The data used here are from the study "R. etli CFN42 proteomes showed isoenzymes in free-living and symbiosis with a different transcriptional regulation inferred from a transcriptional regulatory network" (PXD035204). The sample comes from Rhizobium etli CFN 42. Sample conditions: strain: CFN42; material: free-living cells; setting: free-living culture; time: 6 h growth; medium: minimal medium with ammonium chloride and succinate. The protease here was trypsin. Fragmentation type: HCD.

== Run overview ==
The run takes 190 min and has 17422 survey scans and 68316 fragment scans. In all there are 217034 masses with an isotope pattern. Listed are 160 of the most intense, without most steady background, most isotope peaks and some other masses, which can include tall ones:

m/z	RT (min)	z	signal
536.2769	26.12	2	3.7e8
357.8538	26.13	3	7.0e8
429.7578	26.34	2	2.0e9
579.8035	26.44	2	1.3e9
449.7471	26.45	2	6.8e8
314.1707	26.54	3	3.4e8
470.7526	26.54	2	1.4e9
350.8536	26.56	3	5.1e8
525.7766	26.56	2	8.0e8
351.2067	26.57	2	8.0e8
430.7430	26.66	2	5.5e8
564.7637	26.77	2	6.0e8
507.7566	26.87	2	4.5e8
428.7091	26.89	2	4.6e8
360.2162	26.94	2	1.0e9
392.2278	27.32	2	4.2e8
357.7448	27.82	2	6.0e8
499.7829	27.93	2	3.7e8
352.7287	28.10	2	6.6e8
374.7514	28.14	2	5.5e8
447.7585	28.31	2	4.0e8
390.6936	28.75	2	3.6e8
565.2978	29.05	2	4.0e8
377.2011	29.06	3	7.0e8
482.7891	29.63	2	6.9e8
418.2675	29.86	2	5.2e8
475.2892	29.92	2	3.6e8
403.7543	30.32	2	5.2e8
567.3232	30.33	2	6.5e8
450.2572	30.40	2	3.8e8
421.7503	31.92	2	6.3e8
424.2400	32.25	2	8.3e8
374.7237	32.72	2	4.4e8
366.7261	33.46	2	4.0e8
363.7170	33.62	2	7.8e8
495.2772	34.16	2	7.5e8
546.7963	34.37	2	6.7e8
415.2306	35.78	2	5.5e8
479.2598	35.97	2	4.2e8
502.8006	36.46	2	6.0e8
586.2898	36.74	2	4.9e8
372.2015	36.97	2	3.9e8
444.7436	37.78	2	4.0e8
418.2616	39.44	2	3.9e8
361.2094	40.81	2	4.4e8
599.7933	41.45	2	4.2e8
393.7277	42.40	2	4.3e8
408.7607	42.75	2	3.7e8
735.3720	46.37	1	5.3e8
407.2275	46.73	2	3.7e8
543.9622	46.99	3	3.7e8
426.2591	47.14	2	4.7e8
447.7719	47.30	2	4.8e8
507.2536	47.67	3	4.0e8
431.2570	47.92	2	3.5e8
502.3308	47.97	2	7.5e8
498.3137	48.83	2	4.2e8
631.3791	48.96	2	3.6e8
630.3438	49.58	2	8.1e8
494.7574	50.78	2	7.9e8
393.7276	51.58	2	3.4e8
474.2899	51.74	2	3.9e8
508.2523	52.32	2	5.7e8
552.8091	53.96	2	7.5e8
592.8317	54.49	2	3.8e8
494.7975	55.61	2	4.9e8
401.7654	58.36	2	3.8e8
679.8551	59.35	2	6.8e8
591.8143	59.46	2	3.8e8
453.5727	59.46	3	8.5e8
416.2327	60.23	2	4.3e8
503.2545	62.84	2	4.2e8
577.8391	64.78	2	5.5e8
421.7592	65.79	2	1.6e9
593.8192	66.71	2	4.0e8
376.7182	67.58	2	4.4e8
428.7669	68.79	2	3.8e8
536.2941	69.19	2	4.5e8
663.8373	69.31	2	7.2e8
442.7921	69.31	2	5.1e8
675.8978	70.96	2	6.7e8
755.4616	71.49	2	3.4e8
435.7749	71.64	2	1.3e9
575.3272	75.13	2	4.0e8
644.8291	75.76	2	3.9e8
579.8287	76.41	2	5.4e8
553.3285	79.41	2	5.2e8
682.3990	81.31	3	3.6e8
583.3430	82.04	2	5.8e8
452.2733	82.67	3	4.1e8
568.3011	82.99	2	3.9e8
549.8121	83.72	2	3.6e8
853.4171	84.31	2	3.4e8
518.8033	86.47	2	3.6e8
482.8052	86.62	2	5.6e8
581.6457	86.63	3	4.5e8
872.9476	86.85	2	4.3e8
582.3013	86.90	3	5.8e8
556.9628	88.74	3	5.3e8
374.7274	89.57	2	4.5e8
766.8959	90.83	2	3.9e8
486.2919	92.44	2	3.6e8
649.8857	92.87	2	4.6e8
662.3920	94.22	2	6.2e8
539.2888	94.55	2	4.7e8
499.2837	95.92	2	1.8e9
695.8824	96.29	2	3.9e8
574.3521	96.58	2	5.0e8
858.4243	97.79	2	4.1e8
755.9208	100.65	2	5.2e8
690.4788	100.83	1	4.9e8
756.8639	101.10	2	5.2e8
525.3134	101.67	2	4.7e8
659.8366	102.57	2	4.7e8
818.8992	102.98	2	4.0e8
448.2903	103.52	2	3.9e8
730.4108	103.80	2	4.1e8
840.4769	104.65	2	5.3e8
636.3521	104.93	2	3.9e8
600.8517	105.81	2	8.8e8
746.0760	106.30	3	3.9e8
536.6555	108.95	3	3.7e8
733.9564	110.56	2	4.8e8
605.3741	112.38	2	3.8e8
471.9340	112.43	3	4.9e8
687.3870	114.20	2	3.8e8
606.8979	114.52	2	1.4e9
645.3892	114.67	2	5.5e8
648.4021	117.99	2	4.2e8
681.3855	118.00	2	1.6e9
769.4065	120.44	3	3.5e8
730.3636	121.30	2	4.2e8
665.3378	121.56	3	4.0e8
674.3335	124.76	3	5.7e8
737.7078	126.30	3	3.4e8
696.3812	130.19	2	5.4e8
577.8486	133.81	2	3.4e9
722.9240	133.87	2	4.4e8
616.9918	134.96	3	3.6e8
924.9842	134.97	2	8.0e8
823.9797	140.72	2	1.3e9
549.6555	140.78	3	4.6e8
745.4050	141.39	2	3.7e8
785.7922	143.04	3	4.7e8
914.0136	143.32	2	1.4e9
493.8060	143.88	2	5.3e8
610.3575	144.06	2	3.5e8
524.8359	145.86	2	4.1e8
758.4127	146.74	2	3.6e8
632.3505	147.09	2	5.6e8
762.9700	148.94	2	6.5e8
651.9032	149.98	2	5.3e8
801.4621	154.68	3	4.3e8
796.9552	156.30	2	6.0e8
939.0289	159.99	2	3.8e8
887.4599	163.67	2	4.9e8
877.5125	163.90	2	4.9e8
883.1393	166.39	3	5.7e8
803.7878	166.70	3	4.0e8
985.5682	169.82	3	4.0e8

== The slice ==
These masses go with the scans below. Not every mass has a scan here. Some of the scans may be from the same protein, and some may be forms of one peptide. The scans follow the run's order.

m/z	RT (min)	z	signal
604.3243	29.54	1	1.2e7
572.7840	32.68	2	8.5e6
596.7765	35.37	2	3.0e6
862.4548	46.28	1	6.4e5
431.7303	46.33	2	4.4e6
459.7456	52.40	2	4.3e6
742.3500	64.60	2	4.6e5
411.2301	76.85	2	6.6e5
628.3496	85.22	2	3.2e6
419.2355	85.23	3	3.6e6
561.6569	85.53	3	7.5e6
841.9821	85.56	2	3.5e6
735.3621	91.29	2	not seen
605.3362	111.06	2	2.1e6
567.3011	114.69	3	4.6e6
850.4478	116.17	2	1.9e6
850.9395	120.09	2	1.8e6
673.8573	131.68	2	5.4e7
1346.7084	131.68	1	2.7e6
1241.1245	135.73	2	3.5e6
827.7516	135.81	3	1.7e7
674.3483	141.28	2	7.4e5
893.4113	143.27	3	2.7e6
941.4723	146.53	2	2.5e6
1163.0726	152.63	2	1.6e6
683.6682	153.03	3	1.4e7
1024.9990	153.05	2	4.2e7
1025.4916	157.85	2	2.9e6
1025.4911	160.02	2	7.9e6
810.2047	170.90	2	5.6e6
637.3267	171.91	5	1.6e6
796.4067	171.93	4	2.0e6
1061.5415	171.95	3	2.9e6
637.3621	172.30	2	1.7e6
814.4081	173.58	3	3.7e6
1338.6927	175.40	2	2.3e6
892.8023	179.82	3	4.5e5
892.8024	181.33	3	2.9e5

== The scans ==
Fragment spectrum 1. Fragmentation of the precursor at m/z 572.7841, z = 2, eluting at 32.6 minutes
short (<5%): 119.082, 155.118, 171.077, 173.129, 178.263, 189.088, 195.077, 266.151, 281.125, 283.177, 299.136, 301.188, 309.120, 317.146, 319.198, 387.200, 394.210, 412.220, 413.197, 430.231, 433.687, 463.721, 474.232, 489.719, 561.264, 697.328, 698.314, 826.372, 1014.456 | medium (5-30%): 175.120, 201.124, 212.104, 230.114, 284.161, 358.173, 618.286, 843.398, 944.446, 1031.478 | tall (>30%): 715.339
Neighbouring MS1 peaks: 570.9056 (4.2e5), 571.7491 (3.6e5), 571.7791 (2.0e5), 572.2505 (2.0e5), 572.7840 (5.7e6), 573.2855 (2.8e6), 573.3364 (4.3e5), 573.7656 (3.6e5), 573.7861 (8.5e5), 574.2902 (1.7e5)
Best hit: ISTQPGSSPDR
Match probability: 0.99
Annotated peaks:
715.339 y7
230.114 internal TQ
358.173 y7^2+
201.124 b2
1031.478 y10
944.446 y9
212.104 internal TQ-18
618.286 y6
175.120 y1
284.161 b3-18
843.398 y8
173.129 a2
463.721 y9-18^2+
387.200 y3
474.232 y4
317.146 internal STQ
826.372 y8-17
412.220 b4-18
299.136 internal STQ-18
430.231 b4
561.264 y5
697.328 y7-18
698.314 y7-17
171.077 internal ST-18
1014.456 y10-17
189.088 internal ST

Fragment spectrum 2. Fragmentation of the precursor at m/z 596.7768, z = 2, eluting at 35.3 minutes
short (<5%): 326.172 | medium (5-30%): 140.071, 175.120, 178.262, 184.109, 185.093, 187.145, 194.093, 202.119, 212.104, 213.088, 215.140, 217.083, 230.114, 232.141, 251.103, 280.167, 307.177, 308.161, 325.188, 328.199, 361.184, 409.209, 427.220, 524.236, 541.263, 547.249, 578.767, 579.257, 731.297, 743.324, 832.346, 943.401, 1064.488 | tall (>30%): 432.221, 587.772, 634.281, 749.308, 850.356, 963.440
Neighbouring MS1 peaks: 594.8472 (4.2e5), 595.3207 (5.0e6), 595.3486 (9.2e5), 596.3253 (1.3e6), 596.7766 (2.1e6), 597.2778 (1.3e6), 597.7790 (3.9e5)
Best hit: QTLTDSDAEGR
Match probability: 0.99
Annotated peaks:
850.356 y8
587.772 prec-18^2+
749.308 y7
963.440 y9
634.281 y6
432.221 y4
212.104 b2-18
232.141 y2
230.114 b2
547.249 y5
175.120 y1
427.220 b4-17
1064.488 y10
325.188 b3-18
541.263 b5-18
202.119 a2
187.145 internal TL-28
215.140 internal TL
361.184 y3
832.346 y8-18
731.297 y7-18
213.088 b2-17
743.324 b7-18
943.401 b9-18
524.236 y10-17^2+
217.083 internal TD
326.172 b3-17

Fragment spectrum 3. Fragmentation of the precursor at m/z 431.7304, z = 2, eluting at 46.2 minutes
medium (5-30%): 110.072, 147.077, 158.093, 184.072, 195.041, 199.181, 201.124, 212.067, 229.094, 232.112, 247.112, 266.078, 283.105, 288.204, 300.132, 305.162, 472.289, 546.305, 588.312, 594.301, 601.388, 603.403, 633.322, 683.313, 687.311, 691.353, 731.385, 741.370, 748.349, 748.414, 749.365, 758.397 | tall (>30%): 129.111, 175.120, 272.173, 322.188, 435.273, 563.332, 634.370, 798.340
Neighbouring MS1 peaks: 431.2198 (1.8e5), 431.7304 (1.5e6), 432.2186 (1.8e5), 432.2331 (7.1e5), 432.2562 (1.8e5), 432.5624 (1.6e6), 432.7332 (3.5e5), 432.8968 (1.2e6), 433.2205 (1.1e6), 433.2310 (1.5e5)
Best hit: NNAQIFR
Match probability: 0.99
Annotated peaks:
175.120 y1
634.370 y5
322.188 y2
563.332 y4
435.273 y3
229.094 b2
212.067 b2-17
546.305 y4-17
748.414 y6
158.093 y1-17
283.105 b3-17
300.132 b3
731.385 y6-17
305.162 y2-17

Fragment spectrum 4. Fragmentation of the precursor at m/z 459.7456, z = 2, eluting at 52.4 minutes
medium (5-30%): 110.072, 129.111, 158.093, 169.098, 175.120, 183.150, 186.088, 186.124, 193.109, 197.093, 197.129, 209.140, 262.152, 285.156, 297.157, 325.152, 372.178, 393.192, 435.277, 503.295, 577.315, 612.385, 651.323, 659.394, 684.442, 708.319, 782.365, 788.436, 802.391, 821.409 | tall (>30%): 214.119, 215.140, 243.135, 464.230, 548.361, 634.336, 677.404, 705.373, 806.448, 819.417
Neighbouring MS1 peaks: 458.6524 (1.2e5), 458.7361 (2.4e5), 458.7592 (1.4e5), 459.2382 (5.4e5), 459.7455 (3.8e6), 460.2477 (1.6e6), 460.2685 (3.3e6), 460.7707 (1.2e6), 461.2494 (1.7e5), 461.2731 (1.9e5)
Best hit: VNAGLAMSR
Match probability: 0.99
Annotated peaks:
705.373 y7
634.336 y6
464.230 y4
214.119 b2
819.417 y8
175.120 y1
577.315 y5
325.152 b4-17
197.093 b2-17
393.192 y3
158.093 y1-17
186.088 internal NA
802.391 y8-17
186.124 a2
285.156 b3
262.152 y2

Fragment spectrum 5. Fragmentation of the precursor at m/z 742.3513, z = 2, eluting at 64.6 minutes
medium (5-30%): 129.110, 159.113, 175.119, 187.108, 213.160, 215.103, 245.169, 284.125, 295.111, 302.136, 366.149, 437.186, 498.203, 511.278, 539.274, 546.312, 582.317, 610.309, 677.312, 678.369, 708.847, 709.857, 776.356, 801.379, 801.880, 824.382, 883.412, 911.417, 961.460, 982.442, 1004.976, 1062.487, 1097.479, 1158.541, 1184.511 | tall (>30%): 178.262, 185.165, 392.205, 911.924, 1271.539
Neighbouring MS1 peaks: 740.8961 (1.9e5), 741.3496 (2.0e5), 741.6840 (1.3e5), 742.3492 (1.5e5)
Best hit: IVSSDASFDEATNK
Match probability: 0.99
Annotated peaks:
1271.539 y12
185.165 a2
911.417 y8
213.160 b2
284.125 internal EAT-18
1184.511 y11
982.442 y9
302.136 internal EAT
1097.479 y10
824.382 y7
677.312 y6

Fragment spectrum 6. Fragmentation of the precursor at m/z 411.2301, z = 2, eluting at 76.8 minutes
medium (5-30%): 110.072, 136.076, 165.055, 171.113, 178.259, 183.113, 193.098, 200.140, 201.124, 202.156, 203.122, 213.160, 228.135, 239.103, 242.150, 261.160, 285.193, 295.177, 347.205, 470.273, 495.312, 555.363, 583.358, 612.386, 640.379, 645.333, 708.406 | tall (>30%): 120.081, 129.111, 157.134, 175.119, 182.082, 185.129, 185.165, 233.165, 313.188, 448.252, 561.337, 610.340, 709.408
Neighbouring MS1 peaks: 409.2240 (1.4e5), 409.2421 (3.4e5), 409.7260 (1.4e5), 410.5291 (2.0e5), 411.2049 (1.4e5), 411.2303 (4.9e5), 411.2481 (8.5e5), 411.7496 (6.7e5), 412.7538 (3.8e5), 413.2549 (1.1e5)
Best hit: RLEALGY
Match probability: 0.30
Lower-ranked matches: something unlisted - 0.70
Annotated peaks:
182.082 y1
136.076 immonium Y
470.273 b4
555.363 a5
640.379 b6
239.103 y2
583.358 b5
612.386 a6

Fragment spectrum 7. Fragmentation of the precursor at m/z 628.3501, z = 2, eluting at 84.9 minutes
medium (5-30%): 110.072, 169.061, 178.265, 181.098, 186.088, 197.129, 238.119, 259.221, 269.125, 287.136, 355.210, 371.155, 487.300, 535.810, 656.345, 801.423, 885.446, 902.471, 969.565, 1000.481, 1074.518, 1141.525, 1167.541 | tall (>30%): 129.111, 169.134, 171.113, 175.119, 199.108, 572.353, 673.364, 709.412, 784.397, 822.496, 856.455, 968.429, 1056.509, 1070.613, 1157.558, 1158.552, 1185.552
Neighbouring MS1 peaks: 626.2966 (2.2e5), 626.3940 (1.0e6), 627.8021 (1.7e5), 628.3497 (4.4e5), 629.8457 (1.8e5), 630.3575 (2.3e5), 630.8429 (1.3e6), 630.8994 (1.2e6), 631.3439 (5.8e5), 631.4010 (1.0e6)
Best hit: GQTFLHGGLGIR
Match probability: 0.99
Annotated peaks:
709.412 y7
572.353 y6
175.119 y1
822.496 y8
1070.613 y10
969.565 y9
186.088 b2
355.210 y7^2+
287.136 b3
535.810 y10^2+
110.072 immonium H
269.125 b3-18
169.061 b2-17

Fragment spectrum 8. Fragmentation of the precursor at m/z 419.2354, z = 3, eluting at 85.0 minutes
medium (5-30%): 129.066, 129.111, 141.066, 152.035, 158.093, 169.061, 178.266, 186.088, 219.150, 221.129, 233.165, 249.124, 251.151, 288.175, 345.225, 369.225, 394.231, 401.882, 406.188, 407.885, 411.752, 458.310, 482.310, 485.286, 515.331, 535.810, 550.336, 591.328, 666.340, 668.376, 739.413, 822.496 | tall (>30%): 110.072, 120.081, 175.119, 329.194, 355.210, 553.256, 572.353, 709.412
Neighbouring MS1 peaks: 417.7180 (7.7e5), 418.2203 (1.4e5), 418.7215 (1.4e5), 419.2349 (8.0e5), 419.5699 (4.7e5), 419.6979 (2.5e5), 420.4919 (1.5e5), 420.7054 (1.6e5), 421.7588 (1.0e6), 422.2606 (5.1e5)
The same neutral mass as scan 7, at another charge and at about the same time. Recurring here: scan 7's b2, y1, y6, y7, y7^2+, y8 and y10^2+.
Best hit: GQTFLHGGLGIR
Match probability: 0.99
Annotated peaks:
572.353 y6
355.210 y7^2+
709.412 y7
110.072 immonium H
175.119 y1
120.081 immonium F
221.129 internal TF-28
169.061 b2-17
186.088 b2
822.496 y8
249.124 internal TF
411.752 y8^2+
345.225 y3
515.331 y5
535.810 y10^2+
485.286 y9^2+
251.151 internal LH
591.328 y11-17^2+
158.093 a2
458.310 y4
666.340 b6-18

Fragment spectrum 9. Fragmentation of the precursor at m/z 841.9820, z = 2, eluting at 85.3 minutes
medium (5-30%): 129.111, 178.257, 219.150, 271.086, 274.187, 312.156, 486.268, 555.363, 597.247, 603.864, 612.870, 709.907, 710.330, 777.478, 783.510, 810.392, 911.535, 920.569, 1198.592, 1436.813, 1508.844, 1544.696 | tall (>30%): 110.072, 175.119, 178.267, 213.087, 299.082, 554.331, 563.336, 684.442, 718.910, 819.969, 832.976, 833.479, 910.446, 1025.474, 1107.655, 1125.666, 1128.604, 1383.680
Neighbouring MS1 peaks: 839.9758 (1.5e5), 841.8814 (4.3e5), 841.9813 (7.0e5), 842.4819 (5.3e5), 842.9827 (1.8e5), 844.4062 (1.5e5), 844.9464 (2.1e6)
Best hit: VVTVRPGENISTLAAR
Match probability: 0.60
Lower-ranked matches: something unlisted - 0.40
Annotated peaks:
1128.604 y11
175.119 y1
833.479 prec-17^2+
832.976 prec-18^2+
555.363 b5
1508.844 b15

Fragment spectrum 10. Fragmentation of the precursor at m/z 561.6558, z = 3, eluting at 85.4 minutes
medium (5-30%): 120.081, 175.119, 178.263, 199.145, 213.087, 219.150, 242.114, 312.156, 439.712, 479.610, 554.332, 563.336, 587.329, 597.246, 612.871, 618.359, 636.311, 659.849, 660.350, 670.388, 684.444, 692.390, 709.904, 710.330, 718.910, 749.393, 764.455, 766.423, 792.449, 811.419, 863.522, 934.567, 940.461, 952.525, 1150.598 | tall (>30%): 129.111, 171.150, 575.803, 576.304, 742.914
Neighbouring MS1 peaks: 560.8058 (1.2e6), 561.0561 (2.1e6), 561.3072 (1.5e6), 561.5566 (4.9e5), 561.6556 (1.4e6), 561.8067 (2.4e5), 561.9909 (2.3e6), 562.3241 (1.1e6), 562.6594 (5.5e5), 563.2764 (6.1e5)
Best hit: VVTVRPGENISTLAAR
Match probability: 0.90
Annotated peaks:
742.914 y14^2+
171.150 a2
618.359 y6
175.119 y1
792.449 y15^2+
199.145 b2
692.390 y13^2+
952.525 b9

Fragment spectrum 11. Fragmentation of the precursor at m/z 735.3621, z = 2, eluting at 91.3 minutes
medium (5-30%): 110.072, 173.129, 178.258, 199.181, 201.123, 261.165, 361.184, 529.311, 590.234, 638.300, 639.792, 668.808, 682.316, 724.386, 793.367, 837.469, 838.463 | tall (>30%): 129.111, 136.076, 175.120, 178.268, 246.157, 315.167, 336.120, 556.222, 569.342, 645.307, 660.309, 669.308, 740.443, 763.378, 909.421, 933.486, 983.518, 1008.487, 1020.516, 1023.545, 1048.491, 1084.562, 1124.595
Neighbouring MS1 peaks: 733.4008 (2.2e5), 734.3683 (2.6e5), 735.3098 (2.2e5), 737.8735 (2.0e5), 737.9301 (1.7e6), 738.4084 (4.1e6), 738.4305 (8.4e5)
Best hit: SINFVGNNAYSAGR
Match probability: 0.85
Lower-ranked matches: something unlisted - 0.15
Annotated peaks:
175.120 y1
909.421 y9
1008.487 y10
136.076 immonium Y
315.167 b3
201.123 b2
173.129 a2

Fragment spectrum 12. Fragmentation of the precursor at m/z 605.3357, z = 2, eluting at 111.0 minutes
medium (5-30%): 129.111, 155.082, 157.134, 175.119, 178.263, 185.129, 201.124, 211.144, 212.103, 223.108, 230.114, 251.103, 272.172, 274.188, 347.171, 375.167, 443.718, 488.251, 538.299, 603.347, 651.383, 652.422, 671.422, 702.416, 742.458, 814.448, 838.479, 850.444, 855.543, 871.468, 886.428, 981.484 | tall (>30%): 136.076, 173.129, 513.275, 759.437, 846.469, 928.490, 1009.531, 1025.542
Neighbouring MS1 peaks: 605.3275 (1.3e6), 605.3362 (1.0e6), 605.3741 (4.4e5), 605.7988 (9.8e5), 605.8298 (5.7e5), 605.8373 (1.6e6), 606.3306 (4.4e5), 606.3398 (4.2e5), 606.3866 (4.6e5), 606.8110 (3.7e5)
Best hit: ALPGGYLYVTR
Match probability: 0.99
Annotated peaks:
513.275 y9^2+
928.490 y8
136.076 immonium Y
173.129 internal VT-28
1025.542 y9
871.468 y7
538.299 y4
157.134 a2
651.383 y5
201.124 internal VT
175.119 y1
155.082 internal PG
211.144 internal LP
375.167 internal PGGY
185.129 b2
212.103 internal PGG
814.448 y6
488.251 internal PGGYL

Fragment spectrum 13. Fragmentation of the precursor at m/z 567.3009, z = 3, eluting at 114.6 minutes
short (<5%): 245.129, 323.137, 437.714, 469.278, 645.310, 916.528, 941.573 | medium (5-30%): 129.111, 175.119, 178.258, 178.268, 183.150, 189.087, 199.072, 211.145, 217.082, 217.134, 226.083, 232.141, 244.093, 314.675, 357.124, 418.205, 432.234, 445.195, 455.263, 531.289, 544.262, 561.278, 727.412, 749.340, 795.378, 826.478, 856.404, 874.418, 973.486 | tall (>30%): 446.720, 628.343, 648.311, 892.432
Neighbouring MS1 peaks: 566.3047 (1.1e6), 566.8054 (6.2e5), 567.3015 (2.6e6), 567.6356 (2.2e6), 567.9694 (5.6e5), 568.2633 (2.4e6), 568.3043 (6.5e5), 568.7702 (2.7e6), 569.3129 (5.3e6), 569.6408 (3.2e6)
Best hit: SEVEVTTQVVPLGEGR
Match probability: 0.99
Annotated peaks:
628.343 y6
183.150 internal PL-28
314.675 y6^2+
217.082 b2
727.412 y7
189.087 a2
418.205 y4
226.083 internal GEG-18
175.119 y1
544.262 b5
874.418 b8
211.145 internal PL
531.289 y5
244.093 internal GEG
973.486 b9
232.141 y2
826.478 y8
856.404 b8-18
445.195 b4
199.072 b2-18
645.310 b6

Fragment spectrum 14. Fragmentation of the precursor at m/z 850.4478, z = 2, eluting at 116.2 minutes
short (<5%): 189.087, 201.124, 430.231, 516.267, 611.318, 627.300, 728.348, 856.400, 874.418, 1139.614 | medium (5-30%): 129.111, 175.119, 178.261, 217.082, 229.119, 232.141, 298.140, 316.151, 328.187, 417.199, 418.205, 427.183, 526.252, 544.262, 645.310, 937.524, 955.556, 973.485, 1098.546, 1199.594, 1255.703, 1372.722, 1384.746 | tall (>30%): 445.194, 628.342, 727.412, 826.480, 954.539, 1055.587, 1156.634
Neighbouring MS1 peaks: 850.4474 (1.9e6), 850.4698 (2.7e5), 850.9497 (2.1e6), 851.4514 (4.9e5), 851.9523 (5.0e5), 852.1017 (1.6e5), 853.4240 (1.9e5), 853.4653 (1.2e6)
Same neutral mass as scan 13, at another charge, but 2 min later. The peaks in common include scan 13's b8, b9, y1, y2, y4, y6, y7 and y8.
Best hit: SEVEVTTQVVPLGEGR
Match probability: 0.99
Annotated peaks:
628.342 y6
1156.634 y11
727.412 y7
1055.587 y10
826.480 y8
445.194 b4
954.539 y9
217.082 b2
1255.703 y12
316.151 b3
229.119 internal EV
1384.746 y13
544.262 b5
232.141 y2
973.485 b9
427.183 b4-18
418.205 y4
328.187 internal VEV
417.199 a4
645.310 b6
298.140 b3-18
526.252 b5-18
175.119 y1
516.267 a5
728.348 b7-18
611.318 y6-17
189.087 a2
874.418 b8
430.231 internal VTTQ
1139.614 y11-17
627.300 b6-18
856.400 b8-18
201.124 internal VT

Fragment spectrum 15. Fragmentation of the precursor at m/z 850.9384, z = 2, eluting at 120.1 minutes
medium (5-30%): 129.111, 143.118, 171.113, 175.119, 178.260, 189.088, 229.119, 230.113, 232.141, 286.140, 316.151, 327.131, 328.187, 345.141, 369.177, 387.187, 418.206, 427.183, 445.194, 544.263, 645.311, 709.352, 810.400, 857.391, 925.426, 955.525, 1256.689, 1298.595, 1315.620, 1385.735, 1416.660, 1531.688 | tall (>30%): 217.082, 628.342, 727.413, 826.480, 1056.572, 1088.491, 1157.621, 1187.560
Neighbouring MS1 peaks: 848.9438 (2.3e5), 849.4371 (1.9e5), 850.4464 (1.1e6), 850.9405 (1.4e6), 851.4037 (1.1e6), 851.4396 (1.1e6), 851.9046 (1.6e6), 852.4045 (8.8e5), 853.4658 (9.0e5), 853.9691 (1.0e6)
Relative to scan 14, this peptide measures about 0.98 Da heavier. Recurring here: that scan's b5, b6, y1, y2, y4, y6, y7 and y8. Moved by the same mass: scan 14's y9 to 955.525, y10 to 1056.572, y11 to 1157.621, y12 to 1256.689, y13 to 1385.735.
Best hit: SEVEVTTQ(deam)VVPLGEGR
Match probability: 0.99
Annotated peaks:
1157.621 y11
628.342 y6
217.082 b2
1056.572 y10
826.480 y8
727.413 y7
445.194 b4
1256.689 y12
955.525 y9
316.151 b3
143.118 internal LG-28
229.119 internal EV
175.119 y1
1385.735 y13
427.183 b4-18
189.088 a2
544.263 b5
232.141 y2
171.113 internal LG
418.206 y4
328.187 internal VEV
857.391 b8-18
645.311 b6

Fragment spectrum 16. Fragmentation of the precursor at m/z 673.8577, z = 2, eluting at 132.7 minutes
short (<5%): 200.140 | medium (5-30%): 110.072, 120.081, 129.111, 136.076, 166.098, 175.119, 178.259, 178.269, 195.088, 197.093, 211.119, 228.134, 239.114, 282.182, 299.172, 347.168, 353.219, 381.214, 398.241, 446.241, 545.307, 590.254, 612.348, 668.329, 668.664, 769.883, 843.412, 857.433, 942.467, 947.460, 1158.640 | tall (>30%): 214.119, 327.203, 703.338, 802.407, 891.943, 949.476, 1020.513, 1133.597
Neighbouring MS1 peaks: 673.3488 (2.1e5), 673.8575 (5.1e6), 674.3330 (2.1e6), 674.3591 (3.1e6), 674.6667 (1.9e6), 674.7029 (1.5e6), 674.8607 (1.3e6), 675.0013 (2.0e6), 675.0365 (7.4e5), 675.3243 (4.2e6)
Best hit: VNLAFVINEGDR
Match probability: 0.99
Annotated peaks:
949.476 y8
214.119 b2
1020.513 y9
802.407 y7
703.338 y6
327.203 b3
1133.597 y10
590.254 y5
175.119 y1
299.172 internal NLA
398.241 b4
197.093 b2-17
228.134 internal NL
347.168 y3
120.081 immonium F
446.241 internal NLAF
381.214 b4-17
545.307 b5
200.140 internal NL-28

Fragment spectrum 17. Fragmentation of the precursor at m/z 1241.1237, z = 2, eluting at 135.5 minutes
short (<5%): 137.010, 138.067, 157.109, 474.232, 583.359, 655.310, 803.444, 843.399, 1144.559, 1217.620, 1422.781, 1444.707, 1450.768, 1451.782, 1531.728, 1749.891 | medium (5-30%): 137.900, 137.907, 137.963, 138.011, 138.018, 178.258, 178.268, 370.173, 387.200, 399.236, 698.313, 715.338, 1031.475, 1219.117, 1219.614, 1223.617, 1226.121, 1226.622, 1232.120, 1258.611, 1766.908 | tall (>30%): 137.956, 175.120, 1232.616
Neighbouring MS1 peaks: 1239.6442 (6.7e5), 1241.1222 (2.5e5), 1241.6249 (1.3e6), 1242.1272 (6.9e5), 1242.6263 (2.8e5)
Relative to scan 1, the neutral mass is about 1336.68 Da heavier. Shared peaks include scan 1's y1, y3, y4, y7, y8 and y10. Moved by the same mass: scan 1's b4 to 1766.908 (b16 here).
Best hit: RLEALGYFSSVNISTQPGSSPDR
Match probability: 0.99
Annotated peaks:
1232.616 prec-17^2+
175.120 y1
1232.120 prec-18^2+
399.236 b3
715.338 y7
698.313 y7-17
1766.908 b16
370.173 y3-17
1258.611 y12
1031.475 y10
387.200 y3
1451.782 b13 isotope
843.399 y8
1531.728 y15
157.109 y1-18
1444.707 y14
474.232 y4
1422.781 a13
1144.559 y11
1450.768 b13
803.444 b7
583.359 b5
1749.891 b16-17

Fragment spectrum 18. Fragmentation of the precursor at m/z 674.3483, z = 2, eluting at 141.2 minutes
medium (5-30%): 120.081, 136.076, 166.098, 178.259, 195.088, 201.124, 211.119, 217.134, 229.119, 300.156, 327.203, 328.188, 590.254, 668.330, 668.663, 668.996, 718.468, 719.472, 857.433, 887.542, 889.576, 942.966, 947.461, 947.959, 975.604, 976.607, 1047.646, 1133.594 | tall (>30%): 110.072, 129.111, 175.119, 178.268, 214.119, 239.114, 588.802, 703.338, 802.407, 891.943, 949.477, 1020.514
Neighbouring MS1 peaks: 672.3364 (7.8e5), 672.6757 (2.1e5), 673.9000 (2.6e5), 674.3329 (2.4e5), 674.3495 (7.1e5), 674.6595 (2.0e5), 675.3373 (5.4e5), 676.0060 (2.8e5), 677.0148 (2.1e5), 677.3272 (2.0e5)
Compared with scan 16, the neutral mass is about 0.98 Da heavier. Recurring here: that scan's y1, y5, y6, y7, y8, y9 and y10. Shifted by that mass: scan 16's b3 to 328.188.
Best hit: VN(deam)LAFVINEGDR
Match probability: 0.90
Annotated peaks:
949.477 y8
802.407 y7
1020.514 y9
703.338 y6
175.119 y1
120.081 immonium F
300.156 internal N(deam)LA
590.254 y5
327.203 internal VIN
1133.594 y10
328.188 b3

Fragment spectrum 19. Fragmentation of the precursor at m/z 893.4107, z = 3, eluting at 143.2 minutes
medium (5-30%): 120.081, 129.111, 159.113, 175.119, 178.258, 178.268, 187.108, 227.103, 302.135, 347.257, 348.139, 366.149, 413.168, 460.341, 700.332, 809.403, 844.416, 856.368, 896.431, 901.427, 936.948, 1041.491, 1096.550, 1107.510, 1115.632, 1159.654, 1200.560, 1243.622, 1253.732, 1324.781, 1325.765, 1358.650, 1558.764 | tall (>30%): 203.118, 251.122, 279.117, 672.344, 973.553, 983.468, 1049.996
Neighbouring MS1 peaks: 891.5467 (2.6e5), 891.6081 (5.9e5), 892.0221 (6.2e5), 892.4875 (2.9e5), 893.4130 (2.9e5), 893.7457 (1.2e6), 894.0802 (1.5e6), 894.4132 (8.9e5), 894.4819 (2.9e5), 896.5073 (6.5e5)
Best hit: FMSVDPEADQSLDFLSSHPNSAQR
Match probability: 0.99
Annotated peaks:
1049.996 y19^2+
672.344 y6
251.122 a2
983.468 y9
279.117 b2
348.139 b3-18
1243.622 y11
366.149 b3
1107.510 y20^2+
1358.650 y12
936.948 y17^2+
120.081 immonium F
175.119 y1
1096.550 y10
809.403 y7
413.168 internal DPEA
896.431 y8
1200.560 y22^2+
901.427 y16^2+
1041.491 y19-17^2+
302.135 internal SVD
159.113 internal SV-28
1558.764 y14
227.103 internal PE
187.108 internal SV

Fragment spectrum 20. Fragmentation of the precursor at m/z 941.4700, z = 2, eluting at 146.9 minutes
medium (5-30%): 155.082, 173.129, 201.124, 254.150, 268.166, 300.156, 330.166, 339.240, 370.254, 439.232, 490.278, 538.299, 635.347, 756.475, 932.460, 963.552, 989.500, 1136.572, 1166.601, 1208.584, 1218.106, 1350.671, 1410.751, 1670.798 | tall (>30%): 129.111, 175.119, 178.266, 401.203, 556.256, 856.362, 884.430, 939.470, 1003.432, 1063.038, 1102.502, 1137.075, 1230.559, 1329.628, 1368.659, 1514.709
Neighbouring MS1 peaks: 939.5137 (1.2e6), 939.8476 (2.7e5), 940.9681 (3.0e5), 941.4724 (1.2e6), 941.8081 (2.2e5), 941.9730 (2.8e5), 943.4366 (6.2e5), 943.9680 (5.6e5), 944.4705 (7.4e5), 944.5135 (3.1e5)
Best hit: SIEAISDQVASAGYPFAR
Match probability: 0.90
Annotated peaks:
175.119 y1
1368.659 y13
939.470 y9
401.203 b4
490.278 y4
932.460 prec-18^2+
201.124 b2
330.166 b3
1166.601 y11
173.129 a2
Apparently also in the isolation window: IPGVGQVQVFGAGDYSMR (2+, m/z 940.97): b3 268.166, y4 556.256, y8 856.362, y9 1003.432, y10 1102.502, y11 1230.559, y12 1329.628, y14 1514.709, y16 1670.798

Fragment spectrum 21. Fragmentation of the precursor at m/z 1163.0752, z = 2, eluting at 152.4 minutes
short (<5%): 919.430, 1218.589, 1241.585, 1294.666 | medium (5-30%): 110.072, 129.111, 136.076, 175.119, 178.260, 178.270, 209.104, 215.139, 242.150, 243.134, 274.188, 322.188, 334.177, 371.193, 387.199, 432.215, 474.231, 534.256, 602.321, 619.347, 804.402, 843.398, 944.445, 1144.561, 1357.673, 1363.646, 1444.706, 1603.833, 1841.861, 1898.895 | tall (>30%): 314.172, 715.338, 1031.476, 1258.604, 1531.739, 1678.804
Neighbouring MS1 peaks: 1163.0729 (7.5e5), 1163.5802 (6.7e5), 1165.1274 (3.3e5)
Against scan 17, this peptide measures about 156.10 Da lighter. Shared peaks include that scan's y4, y7, y8, y10, y11, y12, y14 and y15. Moved by the same mass: that scan's b3 to 243.134 (b2 here), b13 to 1294.666 (b12 here).
Best hit: LEALGYFSSVNISTQPGSSPDR
Match probability: 0.99
Annotated peaks:
715.338 y7
1258.604 y12
1031.476 y10
1531.739 y15
1678.804 y16
314.172 b3
1444.706 y14
1357.673 y13
175.119 y1
243.134 b2
1144.561 y11
944.445 y9
843.398 y8
387.199 y3
1898.895 y18
474.231 y4
334.177 internal LGY
215.139 a2
242.150 internal ALG
136.076 immonium Y
371.193 internal EALG
1841.861 y17
1241.585 y12-17
1294.666 b12

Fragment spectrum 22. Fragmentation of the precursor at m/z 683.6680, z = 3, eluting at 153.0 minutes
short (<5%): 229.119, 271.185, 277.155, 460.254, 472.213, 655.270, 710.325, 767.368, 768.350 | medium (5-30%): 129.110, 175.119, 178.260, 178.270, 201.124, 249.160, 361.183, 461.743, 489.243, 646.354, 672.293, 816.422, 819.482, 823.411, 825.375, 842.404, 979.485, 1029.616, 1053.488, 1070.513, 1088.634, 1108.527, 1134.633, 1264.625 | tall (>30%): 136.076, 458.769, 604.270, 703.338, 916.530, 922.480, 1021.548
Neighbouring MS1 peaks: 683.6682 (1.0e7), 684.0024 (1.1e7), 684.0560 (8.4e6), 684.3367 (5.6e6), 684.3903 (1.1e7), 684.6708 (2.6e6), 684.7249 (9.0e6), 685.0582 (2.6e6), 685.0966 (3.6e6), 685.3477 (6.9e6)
Best hit: DLNNNTIGVEYLVDQGER
Match probability: 0.99
Annotated peaks:
703.338 y6
604.270 y5
136.076 immonium Y
816.422 y7
489.243 y4
979.485 y8
1108.527 y9
201.124 a2
1070.513 b10
249.160 internal YL-28
175.119 y1
1264.625 y11
361.183 y3
842.404 b8
825.375 b8-17
1053.488 b10-17
672.293 b6
768.350 b7-17
229.119 b2
277.155 internal YL
767.368 b7-18
472.213 y4-17
655.270 b6-17

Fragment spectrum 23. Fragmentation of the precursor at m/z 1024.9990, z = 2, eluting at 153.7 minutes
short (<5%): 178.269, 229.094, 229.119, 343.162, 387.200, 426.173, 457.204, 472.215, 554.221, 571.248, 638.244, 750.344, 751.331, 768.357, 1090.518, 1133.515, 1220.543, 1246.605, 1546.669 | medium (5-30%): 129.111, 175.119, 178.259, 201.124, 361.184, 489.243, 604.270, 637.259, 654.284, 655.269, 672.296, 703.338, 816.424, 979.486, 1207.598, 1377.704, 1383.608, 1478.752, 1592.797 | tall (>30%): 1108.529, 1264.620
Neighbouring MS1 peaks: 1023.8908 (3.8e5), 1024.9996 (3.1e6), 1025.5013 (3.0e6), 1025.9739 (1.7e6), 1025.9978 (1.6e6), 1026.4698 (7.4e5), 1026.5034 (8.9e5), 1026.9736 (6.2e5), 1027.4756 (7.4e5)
The same neutral mass as scan 22, in a different charge state. Shared peaks include scan 22's y3, y4, y5, y6, y7, y8, y9 and y11.
Best hit: DLNNNTIGVEYLVDQGER
Match probability: 0.99
Annotated peaks:
1264.620 y11
1108.529 y9
1377.704 y12
489.243 y4
979.486 y8
604.270 y5
1478.752 y13
703.338 y6
1207.598 y10
816.424 y7
175.119 y1
201.124 a2
655.269 b6-17
672.296 b6
361.184 y3
654.284 b6-18
1592.797 y14
229.094 internal NN
229.119 b2
554.221 b5-17
343.162 b3
1090.518 y9-18
1246.605 y11-18
768.357 b7-17
571.248 b5
472.215 y4-17
457.204 b4
Apparently also in the isolation window: EYVLYYSPELYEDPDR (2+, m/z 1025.97): y3 387.200, y9 1133.515, y10 1220.543, y11 1383.608, y12 1546.669

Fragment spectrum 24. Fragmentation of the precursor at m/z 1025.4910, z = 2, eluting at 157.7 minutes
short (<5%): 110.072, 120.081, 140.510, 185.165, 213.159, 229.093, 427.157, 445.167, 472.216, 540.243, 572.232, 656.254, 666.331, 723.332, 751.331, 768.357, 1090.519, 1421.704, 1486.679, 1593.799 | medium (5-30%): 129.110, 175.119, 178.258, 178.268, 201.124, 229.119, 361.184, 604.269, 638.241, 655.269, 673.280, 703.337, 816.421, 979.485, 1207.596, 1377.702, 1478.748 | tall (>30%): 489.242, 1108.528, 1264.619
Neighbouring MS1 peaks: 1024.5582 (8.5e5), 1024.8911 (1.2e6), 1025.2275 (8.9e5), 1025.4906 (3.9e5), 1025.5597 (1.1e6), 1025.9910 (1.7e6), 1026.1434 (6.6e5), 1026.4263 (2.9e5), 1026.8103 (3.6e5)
Best hit: DLN(deam)NNTIGVEYLVDQGER
Match probability: 0.40
Lower-ranked matches: DLNN(deam)NTIGVEYLVDQGER - 0.30; DLNNN(deam)TIGVEYLVDQGER - 0.25
Localization is not certain.
Annotated peaks for the first candidate:
1264.619 y11
1108.528 y9
489.242 y4
1377.702 y12
979.485 y8
604.269 y5
1207.596 y10
175.119 y1
703.337 y6
1478.748 y13
201.124 a2
816.421 y7
655.269 b6-18
673.280 b6
229.119 b2
361.184 y3
656.254 b6-17
185.165 internal LV-28
472.216 y4-17
768.357 b7-18
1090.519 y9-18
572.232 b5
445.167 internal N(deam)NNT
213.159 internal LV
229.093 internal NN

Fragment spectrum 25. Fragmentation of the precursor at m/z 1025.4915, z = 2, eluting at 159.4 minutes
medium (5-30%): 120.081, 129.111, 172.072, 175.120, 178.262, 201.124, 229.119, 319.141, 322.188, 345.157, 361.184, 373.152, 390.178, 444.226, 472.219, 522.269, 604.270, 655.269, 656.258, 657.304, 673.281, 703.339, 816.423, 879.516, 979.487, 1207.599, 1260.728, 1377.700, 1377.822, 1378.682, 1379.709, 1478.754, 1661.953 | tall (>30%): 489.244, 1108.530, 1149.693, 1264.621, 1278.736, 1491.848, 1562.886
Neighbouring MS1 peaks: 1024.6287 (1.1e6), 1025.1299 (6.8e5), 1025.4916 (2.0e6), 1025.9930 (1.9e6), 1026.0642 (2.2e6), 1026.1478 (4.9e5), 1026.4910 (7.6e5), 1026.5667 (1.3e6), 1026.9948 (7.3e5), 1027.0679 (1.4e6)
Best hit: DLNN(deam)NTIGVEYLVDQGER
Match probability: 0.45
Lower-ranked matches: DLN(deam)NNTIGVEYLVDQGER - 0.40; DLNNN(deam)TIGVEYLVDQGER - 0.15
Localization is not certain.
Annotated peaks for the first candidate:
1264.621 y11
1108.530 y9
489.244 y4
979.487 y8
604.270 y5
1377.700 y12
175.120 y1
201.124 a2
816.423 y7
1207.599 y10
703.339 y6
1478.754 y13
472.219 y4-17
655.269 b6-18
229.119 b2
673.281 b6
361.184 y3
656.258 b6-17

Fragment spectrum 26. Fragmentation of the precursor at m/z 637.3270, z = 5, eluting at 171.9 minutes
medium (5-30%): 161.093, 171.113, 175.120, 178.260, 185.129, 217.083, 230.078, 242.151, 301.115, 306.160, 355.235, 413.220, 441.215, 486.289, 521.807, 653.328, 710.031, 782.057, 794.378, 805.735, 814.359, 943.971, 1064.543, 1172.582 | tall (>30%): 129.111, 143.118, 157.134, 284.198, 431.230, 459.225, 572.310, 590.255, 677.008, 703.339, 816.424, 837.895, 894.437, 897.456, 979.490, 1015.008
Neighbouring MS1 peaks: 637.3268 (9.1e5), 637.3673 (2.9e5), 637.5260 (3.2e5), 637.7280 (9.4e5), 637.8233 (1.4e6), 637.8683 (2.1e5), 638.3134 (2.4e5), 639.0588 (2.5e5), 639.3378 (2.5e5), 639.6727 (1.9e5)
Best hit: GLLALANDASEVAAVLSHEMGHVTANHGIER
Match probability: 0.99
Annotated peaks:
1015.008 y19^2+
284.198 b3
894.437 y16^2+
143.118 a2
157.134 internal LA-28
677.008 y19^3+
979.490 y18^2+
837.895 y15^2+
897.456 y8
185.129 internal LA
355.235 b4
782.057 y22^3+
943.971 y17^2+
171.113 b2
301.115 internal AND
1064.543 y20^2+
175.120 y1
242.151 internal VAA
653.328 y18^3+
710.031 y20^3+
230.078 internal ND
1172.582 y22^2+
794.378 y14^2+
805.735 y23^3+
217.083 internal SE

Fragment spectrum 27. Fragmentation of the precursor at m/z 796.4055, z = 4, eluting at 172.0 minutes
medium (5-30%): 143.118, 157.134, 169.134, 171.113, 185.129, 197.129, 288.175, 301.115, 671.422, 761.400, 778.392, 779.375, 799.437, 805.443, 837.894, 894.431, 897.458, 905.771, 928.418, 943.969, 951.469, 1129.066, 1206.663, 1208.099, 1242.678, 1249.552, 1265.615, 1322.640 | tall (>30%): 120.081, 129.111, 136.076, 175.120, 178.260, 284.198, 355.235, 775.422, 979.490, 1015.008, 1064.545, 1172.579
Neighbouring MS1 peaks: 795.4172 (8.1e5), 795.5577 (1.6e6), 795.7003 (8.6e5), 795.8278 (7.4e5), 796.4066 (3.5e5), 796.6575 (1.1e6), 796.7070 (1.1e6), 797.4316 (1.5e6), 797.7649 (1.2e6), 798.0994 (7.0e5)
The same neutral mass as scan 26, at another charge and at about the same time. Shared peaks include that scan's y8, y15^2+, y16^2+, y17^2+, y18^2+, y19^2+, y20^2+ and y22^2+.
Best hit: GLLALANDASEVAAVLSHEMGHVTANHGIER
Match probability: 0.99
Annotated peaks:
1015.008 y19^2+
175.120 y1
284.198 b3
1172.579 y22^2+
1064.545 y20^2+
979.490 y18^2+
355.235 b4
185.129 internal LA
779.375 y7-17
894.431 y16^2+
943.969 y17^2+
143.118 a2
837.894 y15^2+
897.458 y8
1208.099 y23^2+
1129.066 y21^2+
301.115 internal AND
778.392 y7-18
157.134 internal LA-28
171.113 b2
905.771 y26^3+
1322.640 y25^2+
1265.615 y24^2+

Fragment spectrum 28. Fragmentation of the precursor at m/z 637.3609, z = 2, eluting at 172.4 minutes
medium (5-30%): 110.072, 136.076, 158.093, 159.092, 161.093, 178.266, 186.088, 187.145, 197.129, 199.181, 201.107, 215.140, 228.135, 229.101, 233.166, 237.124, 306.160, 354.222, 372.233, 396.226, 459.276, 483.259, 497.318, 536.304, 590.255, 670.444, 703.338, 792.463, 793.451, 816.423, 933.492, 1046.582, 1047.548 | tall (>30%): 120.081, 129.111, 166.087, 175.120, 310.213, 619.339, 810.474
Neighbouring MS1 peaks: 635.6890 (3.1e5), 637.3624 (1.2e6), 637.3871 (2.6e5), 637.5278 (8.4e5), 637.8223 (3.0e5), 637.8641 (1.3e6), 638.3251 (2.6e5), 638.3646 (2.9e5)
Best hit: ITILNSPAINAF
Match probability: 0.80
Lower-ranked matches: something unlisted - 0.20
Annotated peaks:
120.081 immonium F
166.087 y1
810.474 b8
310.213 b3-18
237.124 y2
215.140 b2
793.451 b8-17
197.129 b2-18
187.145 a2
792.463 b8-18
396.226 internal PAIN

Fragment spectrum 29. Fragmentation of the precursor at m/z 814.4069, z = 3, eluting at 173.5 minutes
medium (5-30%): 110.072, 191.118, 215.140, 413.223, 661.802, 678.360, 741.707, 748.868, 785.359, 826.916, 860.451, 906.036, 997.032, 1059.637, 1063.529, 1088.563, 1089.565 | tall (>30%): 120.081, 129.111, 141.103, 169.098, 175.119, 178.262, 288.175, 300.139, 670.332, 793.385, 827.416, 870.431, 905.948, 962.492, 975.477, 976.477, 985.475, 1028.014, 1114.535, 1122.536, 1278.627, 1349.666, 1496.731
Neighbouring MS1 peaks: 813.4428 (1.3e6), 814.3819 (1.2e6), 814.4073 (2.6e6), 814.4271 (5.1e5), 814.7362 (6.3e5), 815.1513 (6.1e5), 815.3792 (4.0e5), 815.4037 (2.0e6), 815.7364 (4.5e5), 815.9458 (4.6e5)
Best hit: FAPAMLASGVFAGVHSLDFAYNR
Match probability: 0.99
Annotated peaks:
905.948 y17^2+
169.098 internal AP
1122.536 y9
300.139 internal PAM
985.475 y8
870.431 y16^2+
120.081 immonium F
1278.627 y11
962.492 y18^2+
1028.014 y19^2+
670.332 y5
175.119 y1
141.103 internal AP-28
1349.666 y12
1496.731 y13
827.416 y15^2+ isotope
826.916 y15^2+
191.118 a2
748.868 y13^2+
413.223 internal PAML
1063.529 y20^2+
741.707 y21^3+
110.072 immonium H
785.359 y6

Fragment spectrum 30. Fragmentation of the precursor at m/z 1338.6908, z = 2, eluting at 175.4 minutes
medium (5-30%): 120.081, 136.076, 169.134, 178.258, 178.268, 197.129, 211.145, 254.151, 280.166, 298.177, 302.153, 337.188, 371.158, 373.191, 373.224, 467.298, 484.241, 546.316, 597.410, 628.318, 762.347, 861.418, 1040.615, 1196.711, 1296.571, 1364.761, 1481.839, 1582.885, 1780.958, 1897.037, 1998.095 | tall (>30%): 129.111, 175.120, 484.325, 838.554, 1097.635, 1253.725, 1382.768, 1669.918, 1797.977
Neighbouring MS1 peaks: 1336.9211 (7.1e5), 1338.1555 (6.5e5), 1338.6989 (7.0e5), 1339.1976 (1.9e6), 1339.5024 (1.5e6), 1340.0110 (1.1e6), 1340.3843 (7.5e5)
Best hit: YDFGPVTVQSTVEGVGSDQLLPLVR
Match probability: 0.90
Annotated peaks:
484.325 y4
1097.635 y10
1253.725 y12
1382.768 y13
1669.918 y16
838.554 y7
175.120 y1
1797.977 y17
1582.885 y15
1481.839 y14
169.134 internal PV-28
597.410 y5
302.153 internal FGP
1780.958 y17-17
280.166 internal PVT-18
1196.711 y11
1897.037 y18
1998.095 y19
136.076 immonium Y
861.418 b8-18
197.129 internal PV
1040.615 y9
298.177 internal PVT
120.081 immonium F
762.347 b7-18
211.145 internal LP
1364.761 y13-18
254.151 internal GPV
467.298 y4-17

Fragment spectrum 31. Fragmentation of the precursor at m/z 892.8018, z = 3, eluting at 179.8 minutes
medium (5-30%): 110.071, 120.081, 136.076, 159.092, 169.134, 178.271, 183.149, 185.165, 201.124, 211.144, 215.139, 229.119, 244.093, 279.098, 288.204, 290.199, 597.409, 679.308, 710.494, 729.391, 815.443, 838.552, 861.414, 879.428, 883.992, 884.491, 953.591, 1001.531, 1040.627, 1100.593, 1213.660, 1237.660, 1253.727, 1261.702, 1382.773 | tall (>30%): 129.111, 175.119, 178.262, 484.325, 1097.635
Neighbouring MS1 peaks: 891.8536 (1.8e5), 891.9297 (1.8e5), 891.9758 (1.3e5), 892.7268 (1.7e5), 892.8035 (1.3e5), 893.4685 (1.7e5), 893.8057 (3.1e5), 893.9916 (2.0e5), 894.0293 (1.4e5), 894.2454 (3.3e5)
Same neutral mass as scan 30, at another charge, but 4 min later. The peaks in common include scan 30's y1, y4, y5, y7, y10, y12 and y13.
Best hit: YDFGPVTVQSTVEGVGSDQLLPLVR
Match probability: 0.99
Annotated peaks:
484.325 y4
1097.635 y10
175.119 y1
120.081 immonium F
597.409 y5
136.076 immonium Y
710.494 y6
1253.727 y12
838.552 y7
679.308 b6
1382.773 y13
201.124 internal VT
229.119 internal VE
211.144 internal LP
861.414 b8-18
183.149 internal LP-28
279.098 b2
879.428 b8
244.093 internal DQ

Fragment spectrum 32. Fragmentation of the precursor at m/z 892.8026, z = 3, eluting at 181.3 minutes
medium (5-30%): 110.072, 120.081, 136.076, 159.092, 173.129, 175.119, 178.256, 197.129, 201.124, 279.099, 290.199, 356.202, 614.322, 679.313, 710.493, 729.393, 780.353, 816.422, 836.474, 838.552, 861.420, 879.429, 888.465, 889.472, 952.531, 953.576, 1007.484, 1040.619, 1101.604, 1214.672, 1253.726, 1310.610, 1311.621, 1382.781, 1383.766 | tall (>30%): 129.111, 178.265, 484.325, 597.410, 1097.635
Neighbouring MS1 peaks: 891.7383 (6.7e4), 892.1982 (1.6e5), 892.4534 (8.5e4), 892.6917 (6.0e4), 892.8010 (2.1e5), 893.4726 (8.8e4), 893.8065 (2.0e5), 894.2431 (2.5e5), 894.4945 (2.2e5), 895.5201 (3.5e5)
The same precursor as scan 31, but 2 min later. Shared peaks include scan 31's y1, y4, y5, y6, y7, y10, y12 and y13.
Best hit: YDFGPVTVQSTVEGVGSDQLLPLVR
Match probability: 0.99
Annotated peaks:
484.325 y4
1097.635 y10
597.410 y5
175.119 y1
120.081 immonium F
136.076 immonium Y
1040.619 y9
838.552 y7
1253.726 y12
710.493 y6
201.124 internal VT
1382.781 y13
879.429 b8
679.313 b6
279.099 b2
953.576 y8
861.420 b8-18
197.129 internal PV
173.129 internal VT-28
1007.484 b9
780.353 b7

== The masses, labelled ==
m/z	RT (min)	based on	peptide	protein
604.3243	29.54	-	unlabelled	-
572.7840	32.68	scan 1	ISTQPGSSPDR	omp1
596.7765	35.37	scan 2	QTLTDSDAEGR	amaB
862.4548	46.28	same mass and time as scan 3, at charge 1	NNAQIFR	Metalloprotease protein (Q2K315)
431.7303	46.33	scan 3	NNAQIFR	Metalloprotease protein (Q2K315)
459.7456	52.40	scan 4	VNAGLAMSR	amaB
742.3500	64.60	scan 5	IVSSDASFDEATNK	omp1
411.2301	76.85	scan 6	RLEALGY (only a guess)	omp1, if the peptide is right
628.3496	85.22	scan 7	GQTFLHGGLGIR	Metalloprotease protein (Q2K315)
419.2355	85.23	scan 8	GQTFLHGGLGIR	Metalloprotease protein (Q2K315)
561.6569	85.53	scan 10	VVTVRPGENISTLAAR	Metalloprotease protein (Q2K315)
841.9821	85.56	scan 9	VVTVRPGENISTLAAR (uncertain)	Metalloprotease protein (Q2K315), if the peptide is right
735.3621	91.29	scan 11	SINFVGNNAYSAGR	omp1
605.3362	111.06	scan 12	ALPGGYLYVTR	Metalloprotease protein (Q2K315)
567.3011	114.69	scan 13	SEVEVTTQVVPLGEGR	omp1
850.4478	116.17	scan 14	SEVEVTTQVVPLGEGR	omp1
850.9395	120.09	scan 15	SEVEVTTQ(deam)VVPLGEGR	omp1
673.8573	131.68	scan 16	VNLAFVINEGDR	omp1
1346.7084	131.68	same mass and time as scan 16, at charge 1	VNLAFVINEGDR	omp1
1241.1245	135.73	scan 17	RLEALGYFSSVNISTQPGSSPDR	omp1
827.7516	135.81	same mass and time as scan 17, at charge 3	RLEALGYFSSVNISTQPGSSPDR	omp1
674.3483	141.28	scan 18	VN(deam)LAFVINEGDR	omp1
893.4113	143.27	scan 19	FMSVDPEADQSLDFLSSHPNSAQR	Metalloprotease protein (Q2K315)
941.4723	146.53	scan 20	SIEAISDQVASAGYPFAR	omp1
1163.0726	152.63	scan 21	LEALGYFSSVNISTQPGSSPDR	omp1
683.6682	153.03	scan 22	DLNNNTIGVEYLVDQGER	omp1
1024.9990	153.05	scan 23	DLNNNTIGVEYLVDQGER	omp1
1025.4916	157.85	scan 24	DLN(deam)NNTIGVEYLVDQGER (site uncertain)	omp1
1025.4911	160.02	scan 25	DLNN(deam)NTIGVEYLVDQGER (site uncertain)	omp1
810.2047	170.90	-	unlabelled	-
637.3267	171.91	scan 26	GLLALANDASEVAAVLSHEMGHVTANHGIER	Metalloprotease protein (Q2K315)
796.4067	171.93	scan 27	GLLALANDASEVAAVLSHEMGHVTANHGIER	Metalloprotease protein (Q2K315)
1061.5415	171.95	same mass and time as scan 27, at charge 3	GLLALANDASEVAAVLSHEMGHVTANHGIER	Metalloprotease protein (Q2K315)
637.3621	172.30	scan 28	ITILNSPAINAF (uncertain)	Metalloprotease protein (Q2K315), if the peptide is right
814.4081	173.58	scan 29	FAPAMLASGVFAGVHSLDFAYNR	amaB
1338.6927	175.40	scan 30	YDFGPVTVQSTVEGVGSDQLLPLVR	omp1
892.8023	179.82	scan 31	YDFGPVTVQSTVEGVGSDQLLPLVR	omp1
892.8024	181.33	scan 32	YDFGPVTVQSTVEGVGSDQLLPLVR	omp1

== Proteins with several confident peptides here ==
- Scans 1, 5, 11, 13, 14, 15, 16, 17, 18, 20, 21, 22, 23, 24, 25, 30, 31 and 32: 10 peptides of Outer membrane protein assembly factor BamA (omp1, Q2K8Y0). These scans cover residues 159-186, 191-204, 252-265, 278-302, 317-334, 342-359 and 401-423 of its 779 residues. Scan 6 may belong here too.
- Scans 2, 4 and 29: 3 peptides of N-carbamoyl-beta-alanine amidohydrolase protein (amaB, Q2K532). These scans cover residues 15-25, 116-138 and 219-227 of its 395 residues.
- Scans 3, 7, 8, 10, 12, 19, 26 and 27: 6 peptides of Metalloprotease protein (RHE_CH04027, Q2K315). These scans cover residues 135-176, 253-276, 321-332, 417-423 and 464-479 of its 513 residues. Scans 9 and 28 may belong here too.